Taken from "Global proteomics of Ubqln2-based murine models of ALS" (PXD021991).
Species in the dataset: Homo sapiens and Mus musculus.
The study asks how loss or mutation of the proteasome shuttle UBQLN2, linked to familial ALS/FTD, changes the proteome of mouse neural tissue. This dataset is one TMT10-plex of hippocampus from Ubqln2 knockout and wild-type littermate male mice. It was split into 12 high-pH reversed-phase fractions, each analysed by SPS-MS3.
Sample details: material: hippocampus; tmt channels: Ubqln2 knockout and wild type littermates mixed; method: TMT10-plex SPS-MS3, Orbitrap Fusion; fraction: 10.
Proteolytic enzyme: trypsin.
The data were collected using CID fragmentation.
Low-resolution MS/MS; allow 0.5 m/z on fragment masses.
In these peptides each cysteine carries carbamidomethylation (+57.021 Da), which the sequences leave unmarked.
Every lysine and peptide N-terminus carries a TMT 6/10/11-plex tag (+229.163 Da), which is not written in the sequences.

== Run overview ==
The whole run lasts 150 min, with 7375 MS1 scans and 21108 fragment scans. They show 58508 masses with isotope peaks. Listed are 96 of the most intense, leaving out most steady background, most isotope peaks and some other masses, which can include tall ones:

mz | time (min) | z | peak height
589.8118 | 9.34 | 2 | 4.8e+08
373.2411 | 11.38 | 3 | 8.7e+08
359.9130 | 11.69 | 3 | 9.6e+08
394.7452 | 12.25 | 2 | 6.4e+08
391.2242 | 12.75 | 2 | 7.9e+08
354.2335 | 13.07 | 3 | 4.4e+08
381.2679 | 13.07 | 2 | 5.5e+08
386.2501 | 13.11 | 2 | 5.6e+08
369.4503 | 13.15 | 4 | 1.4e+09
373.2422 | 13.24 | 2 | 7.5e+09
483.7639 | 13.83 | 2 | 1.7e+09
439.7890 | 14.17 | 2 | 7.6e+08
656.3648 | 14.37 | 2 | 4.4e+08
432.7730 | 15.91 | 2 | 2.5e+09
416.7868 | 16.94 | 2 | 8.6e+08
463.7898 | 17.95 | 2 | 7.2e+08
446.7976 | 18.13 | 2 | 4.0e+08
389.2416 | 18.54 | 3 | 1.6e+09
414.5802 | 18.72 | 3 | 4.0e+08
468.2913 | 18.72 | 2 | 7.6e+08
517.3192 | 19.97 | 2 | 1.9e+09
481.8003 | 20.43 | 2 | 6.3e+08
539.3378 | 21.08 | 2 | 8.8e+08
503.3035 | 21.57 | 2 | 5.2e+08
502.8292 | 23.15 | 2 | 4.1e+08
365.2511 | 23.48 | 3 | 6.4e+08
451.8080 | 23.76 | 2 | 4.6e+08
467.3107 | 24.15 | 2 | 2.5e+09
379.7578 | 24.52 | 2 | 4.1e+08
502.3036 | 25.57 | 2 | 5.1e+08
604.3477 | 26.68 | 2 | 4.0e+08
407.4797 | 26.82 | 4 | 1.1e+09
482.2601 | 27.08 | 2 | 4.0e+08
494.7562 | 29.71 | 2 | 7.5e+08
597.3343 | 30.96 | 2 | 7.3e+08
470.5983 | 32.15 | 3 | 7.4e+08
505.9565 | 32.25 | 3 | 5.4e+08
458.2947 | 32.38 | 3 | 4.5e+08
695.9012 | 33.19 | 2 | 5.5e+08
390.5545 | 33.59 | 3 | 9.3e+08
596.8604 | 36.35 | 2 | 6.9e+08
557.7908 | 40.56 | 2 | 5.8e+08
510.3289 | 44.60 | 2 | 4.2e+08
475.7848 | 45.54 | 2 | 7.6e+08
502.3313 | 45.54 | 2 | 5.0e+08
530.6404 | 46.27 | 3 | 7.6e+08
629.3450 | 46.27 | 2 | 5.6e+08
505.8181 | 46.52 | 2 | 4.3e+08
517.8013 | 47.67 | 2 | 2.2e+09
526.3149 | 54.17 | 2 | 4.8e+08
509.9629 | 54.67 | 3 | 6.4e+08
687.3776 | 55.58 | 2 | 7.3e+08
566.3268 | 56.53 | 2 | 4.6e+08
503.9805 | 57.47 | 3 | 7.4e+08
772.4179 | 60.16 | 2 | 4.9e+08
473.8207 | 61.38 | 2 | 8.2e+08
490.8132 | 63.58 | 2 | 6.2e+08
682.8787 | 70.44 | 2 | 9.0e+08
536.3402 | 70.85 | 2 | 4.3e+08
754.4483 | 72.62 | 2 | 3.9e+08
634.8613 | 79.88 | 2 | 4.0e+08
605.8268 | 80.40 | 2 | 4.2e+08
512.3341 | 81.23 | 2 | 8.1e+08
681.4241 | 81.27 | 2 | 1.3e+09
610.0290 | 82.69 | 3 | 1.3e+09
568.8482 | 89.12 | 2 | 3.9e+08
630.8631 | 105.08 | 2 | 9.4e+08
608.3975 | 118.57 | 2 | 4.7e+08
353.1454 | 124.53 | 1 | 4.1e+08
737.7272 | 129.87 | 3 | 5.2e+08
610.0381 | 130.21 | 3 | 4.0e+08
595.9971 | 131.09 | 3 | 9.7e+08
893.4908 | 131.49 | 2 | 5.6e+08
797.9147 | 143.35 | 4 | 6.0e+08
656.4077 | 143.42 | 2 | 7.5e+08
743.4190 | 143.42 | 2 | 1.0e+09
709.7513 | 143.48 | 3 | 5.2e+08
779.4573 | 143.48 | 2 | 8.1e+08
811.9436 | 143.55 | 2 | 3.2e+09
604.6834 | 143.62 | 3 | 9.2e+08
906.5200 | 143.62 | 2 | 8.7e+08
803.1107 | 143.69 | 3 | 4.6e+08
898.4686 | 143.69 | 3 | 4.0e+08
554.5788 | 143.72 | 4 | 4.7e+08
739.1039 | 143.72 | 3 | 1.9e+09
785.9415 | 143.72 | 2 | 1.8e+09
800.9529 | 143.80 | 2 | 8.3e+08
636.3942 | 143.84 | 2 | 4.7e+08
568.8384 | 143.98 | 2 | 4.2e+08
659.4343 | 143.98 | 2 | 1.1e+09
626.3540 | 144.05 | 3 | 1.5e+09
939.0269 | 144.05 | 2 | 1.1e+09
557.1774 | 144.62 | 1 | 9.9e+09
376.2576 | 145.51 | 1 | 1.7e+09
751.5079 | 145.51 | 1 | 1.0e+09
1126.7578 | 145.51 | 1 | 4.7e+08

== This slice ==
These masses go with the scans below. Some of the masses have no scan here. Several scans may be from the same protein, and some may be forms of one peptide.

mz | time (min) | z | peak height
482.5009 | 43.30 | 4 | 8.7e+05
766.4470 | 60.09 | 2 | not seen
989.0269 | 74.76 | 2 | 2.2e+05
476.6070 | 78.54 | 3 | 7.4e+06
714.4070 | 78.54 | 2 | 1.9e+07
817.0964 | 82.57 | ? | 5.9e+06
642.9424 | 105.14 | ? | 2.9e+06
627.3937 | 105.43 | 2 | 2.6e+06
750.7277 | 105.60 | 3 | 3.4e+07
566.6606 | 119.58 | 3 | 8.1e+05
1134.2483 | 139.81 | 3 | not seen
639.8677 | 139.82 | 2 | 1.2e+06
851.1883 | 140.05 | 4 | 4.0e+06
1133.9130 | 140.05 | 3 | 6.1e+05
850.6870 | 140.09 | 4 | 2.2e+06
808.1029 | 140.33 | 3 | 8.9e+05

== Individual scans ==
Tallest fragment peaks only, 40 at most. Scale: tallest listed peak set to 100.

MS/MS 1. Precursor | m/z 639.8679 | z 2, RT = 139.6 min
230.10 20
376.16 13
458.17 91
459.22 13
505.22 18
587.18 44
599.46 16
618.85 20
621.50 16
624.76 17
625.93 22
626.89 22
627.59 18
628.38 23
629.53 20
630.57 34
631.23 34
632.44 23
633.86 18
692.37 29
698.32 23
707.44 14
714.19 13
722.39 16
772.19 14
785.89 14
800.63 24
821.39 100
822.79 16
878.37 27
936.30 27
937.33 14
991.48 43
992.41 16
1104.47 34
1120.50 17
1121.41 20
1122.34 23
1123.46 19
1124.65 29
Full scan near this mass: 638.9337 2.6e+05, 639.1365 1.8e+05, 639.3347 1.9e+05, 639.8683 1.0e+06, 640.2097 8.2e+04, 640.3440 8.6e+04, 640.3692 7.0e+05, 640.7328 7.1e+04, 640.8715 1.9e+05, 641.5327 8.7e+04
Ions assigned:
458.17  b2 or y4
587.18  b3
630.57  prec-H2O²⁺
692.37  y6
821.39  y7
878.37  b6
936.30  y8
937.33  y8 13C
991.48  b7
992.41  b7 13C
1104.47  b8
Putative peptide: LDEFSGILR
Chance of being right: 0.99
Other candidates: n/a

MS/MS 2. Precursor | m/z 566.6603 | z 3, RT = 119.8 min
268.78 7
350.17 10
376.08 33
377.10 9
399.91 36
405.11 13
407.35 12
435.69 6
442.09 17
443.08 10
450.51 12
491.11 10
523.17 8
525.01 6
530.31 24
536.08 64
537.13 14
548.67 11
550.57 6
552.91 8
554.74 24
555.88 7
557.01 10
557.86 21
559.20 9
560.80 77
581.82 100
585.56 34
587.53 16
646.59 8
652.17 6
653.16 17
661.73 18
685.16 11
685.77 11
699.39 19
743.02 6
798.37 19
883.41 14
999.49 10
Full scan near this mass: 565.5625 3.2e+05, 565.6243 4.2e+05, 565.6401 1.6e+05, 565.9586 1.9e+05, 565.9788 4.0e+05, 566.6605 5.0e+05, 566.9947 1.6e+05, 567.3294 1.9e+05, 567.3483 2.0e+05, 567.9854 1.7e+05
Ions assigned:
268.78  y2²⁺
350.17  y3²⁺
376.08  y1
377.10  y1 13C
399.91  b6²⁺
407.35  y4²⁺
450.51  y5²⁺
491.11  b8-H2O²⁺
536.08  y2
537.13  y2 13C
560.80  prec-H2O³⁺
581.82  b9²⁺
661.73  b10²⁺
685.16  b5
699.39  y3
798.37  b6
999.49  b8
Putative peptide: ILGTAISNYCK
Chance of being right: 0.99
Other candidates: n/a

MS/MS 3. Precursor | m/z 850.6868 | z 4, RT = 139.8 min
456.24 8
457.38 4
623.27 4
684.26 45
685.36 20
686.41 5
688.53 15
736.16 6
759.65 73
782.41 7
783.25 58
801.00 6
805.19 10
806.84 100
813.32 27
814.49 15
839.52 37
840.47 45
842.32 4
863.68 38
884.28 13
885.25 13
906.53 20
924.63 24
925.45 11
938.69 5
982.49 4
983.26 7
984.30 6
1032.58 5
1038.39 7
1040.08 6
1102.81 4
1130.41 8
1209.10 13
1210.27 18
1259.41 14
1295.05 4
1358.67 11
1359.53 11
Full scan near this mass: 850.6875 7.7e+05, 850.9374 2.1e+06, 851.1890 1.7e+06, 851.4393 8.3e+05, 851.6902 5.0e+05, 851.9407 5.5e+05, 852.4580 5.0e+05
Ions assigned:
456.24  y4
684.26  y6
685.36  y6 13C
805.19  b13²⁺
813.32  y7
814.49  y7 13C
840.47  b14²⁺
884.28  y8
885.25  y26-H2O³⁺
924.63  b16²⁺
983.26  y9
1038.39  b18²⁺
1102.81  b19²⁺
1209.10  b22²⁺
1358.67  b25²⁺
Putative peptide: LGAEEERPGTPELAPAPMQAAAVAEPMPSPR
Chance of being right: 0.90
Other candidates: n/a

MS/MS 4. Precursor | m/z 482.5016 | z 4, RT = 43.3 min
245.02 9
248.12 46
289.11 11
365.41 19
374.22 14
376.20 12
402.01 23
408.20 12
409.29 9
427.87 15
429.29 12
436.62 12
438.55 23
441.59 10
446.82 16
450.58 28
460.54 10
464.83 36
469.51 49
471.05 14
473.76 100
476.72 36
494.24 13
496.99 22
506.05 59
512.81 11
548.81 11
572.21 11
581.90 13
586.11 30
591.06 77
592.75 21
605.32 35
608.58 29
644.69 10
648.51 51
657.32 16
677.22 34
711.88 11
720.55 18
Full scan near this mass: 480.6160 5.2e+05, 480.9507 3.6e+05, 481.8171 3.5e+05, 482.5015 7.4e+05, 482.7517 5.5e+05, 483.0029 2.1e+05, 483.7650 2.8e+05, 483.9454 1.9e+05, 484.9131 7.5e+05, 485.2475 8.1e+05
Ions assigned:
289.11  y2
402.01  y7²⁺ or y3
506.05  y9²⁺
572.21  y5
591.06  y11²⁺
648.51  y12²⁺
677.22  y13²⁺
720.55  y14²⁺
Putative peptide: NGSSGDGIAHTEGILNR
Chance of being right: 0.99
Other candidates: n/a

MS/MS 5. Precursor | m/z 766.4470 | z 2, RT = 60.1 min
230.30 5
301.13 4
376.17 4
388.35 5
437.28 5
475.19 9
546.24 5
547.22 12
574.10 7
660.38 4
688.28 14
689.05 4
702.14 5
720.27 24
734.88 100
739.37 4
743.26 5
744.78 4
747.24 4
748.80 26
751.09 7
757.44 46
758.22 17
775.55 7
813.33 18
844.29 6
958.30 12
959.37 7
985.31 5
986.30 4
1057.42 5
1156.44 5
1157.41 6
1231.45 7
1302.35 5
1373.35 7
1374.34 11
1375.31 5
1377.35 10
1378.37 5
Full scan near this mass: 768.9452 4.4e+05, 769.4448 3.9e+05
Ions assigned:
301.13  b1
376.17  y1
475.19  b3
546.24  a4
547.22  y3
574.10  b4
660.38  y4
688.28  b5
739.37  y5-H2O
747.24  a6
958.30  y7
959.37  y7 13C
985.31  b8
986.30  b8 13C
1057.42  y8
1156.44  b10
1231.45  y10
Putative peptide: ASSVNSPLGNK
Chance of being right: 0.99
Other candidates: n/a

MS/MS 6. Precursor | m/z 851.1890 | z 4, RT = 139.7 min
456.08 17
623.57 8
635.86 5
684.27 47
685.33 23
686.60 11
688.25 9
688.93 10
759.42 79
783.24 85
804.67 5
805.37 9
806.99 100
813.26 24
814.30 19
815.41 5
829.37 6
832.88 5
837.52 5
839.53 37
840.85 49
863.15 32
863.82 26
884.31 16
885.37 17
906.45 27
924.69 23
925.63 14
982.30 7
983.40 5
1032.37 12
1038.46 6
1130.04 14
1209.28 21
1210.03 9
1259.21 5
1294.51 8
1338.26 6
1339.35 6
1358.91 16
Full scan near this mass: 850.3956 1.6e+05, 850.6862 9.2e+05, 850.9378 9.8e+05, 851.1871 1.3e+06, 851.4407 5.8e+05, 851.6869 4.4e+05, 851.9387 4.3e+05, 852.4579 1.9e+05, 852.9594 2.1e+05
Ions assigned:
456.08  y4
684.27  y6
685.33  y6 13C
805.37  b13²⁺
813.26  y7
840.85  b14²⁺
884.31  y8
924.69  b16²⁺
1038.46  b18²⁺
1209.28  b22²⁺
1294.51  b24²⁺
1358.91  b25²⁺
Putative peptide: LGAEEERPGTPELAPAPMQAAAVAEPMPSPR picked at isotope +2
Chance of being right: 0.90
Other candidates: n/a

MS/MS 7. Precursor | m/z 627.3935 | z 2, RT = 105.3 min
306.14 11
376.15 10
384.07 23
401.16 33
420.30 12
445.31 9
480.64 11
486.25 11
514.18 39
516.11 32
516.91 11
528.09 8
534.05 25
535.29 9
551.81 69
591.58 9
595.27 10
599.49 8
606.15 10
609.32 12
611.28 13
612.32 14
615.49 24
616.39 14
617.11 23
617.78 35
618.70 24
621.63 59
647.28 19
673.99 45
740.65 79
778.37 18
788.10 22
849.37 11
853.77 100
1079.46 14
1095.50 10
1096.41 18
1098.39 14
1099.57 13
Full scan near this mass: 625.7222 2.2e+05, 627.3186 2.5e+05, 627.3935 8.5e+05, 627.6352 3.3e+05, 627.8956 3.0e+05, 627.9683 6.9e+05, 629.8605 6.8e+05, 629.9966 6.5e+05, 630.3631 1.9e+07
Ions assigned:
384.07  b2-NH3 or y3-NH3
401.16  y3 or b2
486.25  a3
514.18  y4 or b3
609.32  b4-H2O or y5-H2O
740.65  y6
853.77  y7 or b6
1079.46  b8
Putative peptide: GNIILIPER
Chance of being right: 0.90
Other candidates: n/a

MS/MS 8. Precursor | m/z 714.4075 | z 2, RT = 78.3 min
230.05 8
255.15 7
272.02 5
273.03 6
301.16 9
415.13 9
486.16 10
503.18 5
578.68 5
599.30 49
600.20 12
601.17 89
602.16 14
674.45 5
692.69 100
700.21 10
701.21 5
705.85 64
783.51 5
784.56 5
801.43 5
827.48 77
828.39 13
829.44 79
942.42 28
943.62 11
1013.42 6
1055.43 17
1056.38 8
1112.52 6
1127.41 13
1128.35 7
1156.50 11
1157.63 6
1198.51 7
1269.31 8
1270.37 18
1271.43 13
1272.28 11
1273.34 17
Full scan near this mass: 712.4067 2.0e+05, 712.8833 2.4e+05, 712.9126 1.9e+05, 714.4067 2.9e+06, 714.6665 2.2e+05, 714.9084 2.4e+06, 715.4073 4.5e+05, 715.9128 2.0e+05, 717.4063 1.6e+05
Ions assigned:
255.15  y2-NH3
272.02  y2
273.03  a1
301.16  b1
415.13  b2
486.16  y4 or b3
599.30  y5
600.20  y5 13C
601.17  b4
602.16  b4 13C
700.21  b5
701.21  b5 13C
801.43  a6
827.48  y7
828.39  y7 13C
829.44  b6
942.42  y8 or b7
1013.42  y9
1055.43  b8
1056.38  b8 13C
1127.41  y10
1128.35  y10 13C
1156.50  b9
1157.63  b9 13C
Putative peptide: ANADVEIITPR
Chance of being right: 0.99
Other candidates: n/a

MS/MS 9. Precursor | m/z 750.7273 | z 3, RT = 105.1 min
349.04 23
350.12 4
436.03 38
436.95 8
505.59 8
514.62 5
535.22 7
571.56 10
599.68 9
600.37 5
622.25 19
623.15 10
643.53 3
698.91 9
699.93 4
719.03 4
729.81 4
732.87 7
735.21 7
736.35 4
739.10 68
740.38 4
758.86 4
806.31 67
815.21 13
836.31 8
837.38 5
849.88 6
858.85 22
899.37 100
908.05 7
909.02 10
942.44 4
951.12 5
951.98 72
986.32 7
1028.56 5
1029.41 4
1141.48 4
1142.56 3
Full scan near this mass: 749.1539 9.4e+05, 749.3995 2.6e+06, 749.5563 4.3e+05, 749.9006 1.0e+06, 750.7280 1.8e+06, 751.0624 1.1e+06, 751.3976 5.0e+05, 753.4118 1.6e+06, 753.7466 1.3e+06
Ions assigned:
349.04  y3
350.12  y3 13C
436.03  y4
436.95  y4 13C
535.22  y5
599.68  b10²⁺
622.25  y6
623.15  y6 13C
698.91  b12-H2O²⁺
735.21  y7
736.35  y7 13C
815.21  b14²⁺
836.31  y8
837.38  y8 13C
858.85  b15²⁺
899.37  b7
908.05  b16²⁺
942.44  b17-H2O²⁺
951.98  b17²⁺
1028.56  b8
1141.48  b9
1142.56  b9 13C
Putative peptide: VTPVEGSEIGSETLSVSSSR
Chance of being right: 0.90
Other candidates: n/a

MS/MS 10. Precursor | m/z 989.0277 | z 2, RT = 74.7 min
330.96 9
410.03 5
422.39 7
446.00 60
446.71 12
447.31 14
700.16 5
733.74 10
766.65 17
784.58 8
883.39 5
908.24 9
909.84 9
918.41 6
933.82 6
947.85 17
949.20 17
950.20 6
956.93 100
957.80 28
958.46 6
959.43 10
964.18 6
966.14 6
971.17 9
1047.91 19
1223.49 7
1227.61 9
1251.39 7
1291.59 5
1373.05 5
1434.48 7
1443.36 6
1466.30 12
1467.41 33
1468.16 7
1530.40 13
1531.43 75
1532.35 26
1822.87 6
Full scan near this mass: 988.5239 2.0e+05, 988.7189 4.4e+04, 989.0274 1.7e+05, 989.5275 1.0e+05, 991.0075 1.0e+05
Ions assigned: none made
Putative peptide: no confident match

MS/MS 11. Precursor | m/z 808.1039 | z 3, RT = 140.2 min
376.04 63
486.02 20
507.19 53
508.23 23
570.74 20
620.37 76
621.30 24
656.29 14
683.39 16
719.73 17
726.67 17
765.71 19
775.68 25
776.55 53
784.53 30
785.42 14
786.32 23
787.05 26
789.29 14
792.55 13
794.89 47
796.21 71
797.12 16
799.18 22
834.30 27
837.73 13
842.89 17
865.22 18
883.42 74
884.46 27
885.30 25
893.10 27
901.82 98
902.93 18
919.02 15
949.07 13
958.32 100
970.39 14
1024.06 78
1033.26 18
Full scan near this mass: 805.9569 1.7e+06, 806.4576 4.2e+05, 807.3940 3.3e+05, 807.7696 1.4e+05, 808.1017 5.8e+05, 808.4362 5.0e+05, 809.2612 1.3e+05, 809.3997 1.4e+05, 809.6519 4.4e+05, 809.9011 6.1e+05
Ions assigned:
376.04  y1
507.19  y2
508.23  y2 13C
620.37  y3
621.30  y3 13C
656.29  b4
726.67  y10²⁺
784.53  b5
785.42  b5 13C
794.89  b12²⁺
834.30  y5
842.89  b13-H2O²⁺
883.42  b6 or y13²⁺
901.82  b14²⁺
949.07  b15-H2O²⁺
958.32  b15²⁺
970.39  b7
Putative peptide: IEALQVSSCQNQDVLMK picked at isotope +1
Chance of being right: 0.40
Other candidates: IEALQVSSCQN(+0.98)QDVLMK - 0.30; IEALQVSSCQ(+0.98)NQDVLMK - 0.10; IEALQVSSCQNQ(+0.98)DVLMK - 0.10

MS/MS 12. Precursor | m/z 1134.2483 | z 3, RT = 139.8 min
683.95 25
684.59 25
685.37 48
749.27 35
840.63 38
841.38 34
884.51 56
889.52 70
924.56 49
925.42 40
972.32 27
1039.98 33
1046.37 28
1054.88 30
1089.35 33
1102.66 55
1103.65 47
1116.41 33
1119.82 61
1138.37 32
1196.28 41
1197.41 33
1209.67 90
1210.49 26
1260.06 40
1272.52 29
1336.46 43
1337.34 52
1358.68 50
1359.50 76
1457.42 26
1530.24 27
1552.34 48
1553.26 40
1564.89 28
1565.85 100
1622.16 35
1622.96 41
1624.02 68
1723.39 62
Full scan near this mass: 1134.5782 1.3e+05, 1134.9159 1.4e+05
Ions assigned:
683.95  b11²⁺
684.59  y6
884.51  y8
924.56  b16²⁺
1054.88  y10
1102.66  b19²⁺
1116.41  y22²⁺
1138.37  b20²⁺
1336.46  y26²⁺
1358.68  b25²⁺
1564.89  b29²⁺
1624.02  y16
Putative peptide: LGAEEERPGTPELAPAPMQAAAVAEPMPSPR picked at isotope +1
Chance of being right: 0.90
Other candidates: n/a

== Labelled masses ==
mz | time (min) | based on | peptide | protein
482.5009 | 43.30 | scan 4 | NGSSGDGIAHTEGILNR | Plppr4
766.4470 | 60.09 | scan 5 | ASSVNSPLGNK | Zc2hc1a
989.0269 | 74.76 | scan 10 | unknown | -
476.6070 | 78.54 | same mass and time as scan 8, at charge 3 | ANADVEIITPR | Plppr4
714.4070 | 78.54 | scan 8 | ANADVEIITPR | Plppr4
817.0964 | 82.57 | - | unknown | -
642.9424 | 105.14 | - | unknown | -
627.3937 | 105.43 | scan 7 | GNIILIPER | Plppr4
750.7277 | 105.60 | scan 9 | VTPVEGSEIGSETLSVSSSR | Plppr4
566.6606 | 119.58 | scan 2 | ILGTAISNYCK | Sacs
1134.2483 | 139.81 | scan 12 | LGAEEERPGTPELAPAPMQAAAVAEPMPSPR picked at isotope +1 | Shank3
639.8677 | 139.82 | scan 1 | LDEFSGILR | Sacs
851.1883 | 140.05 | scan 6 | LGAEEERPGTPELAPAPMQAAAVAEPMPSPR picked at isotope +2 | Shank3
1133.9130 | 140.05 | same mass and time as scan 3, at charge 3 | LGAEEERPGTPELAPAPMQAAAVAEPMPSPR | Shank3
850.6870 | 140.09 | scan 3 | LGAEEERPGTPELAPAPMQAAAVAEPMPSPR | Shank3
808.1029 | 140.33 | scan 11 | IEALQVSSCQNQDVLMK picked at isotope +1 (uncertain) | Sacs

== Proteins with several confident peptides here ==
- Scans 1, 2 and 11: 3 peptides of Sacsin (Sacs, Q9JLC8). These scans cover residues 351-361, 1112-1128 and 2087-2095 of its 4582 residues.
- Scans 4, 7, 8 and 9: 4 peptides of Phospholipid phosphatase-related protein type 4 (Plppr4, Q7TME0). These scans cover residues 363-379, 393-403, 708-727 and 735-743 of its 766 residues.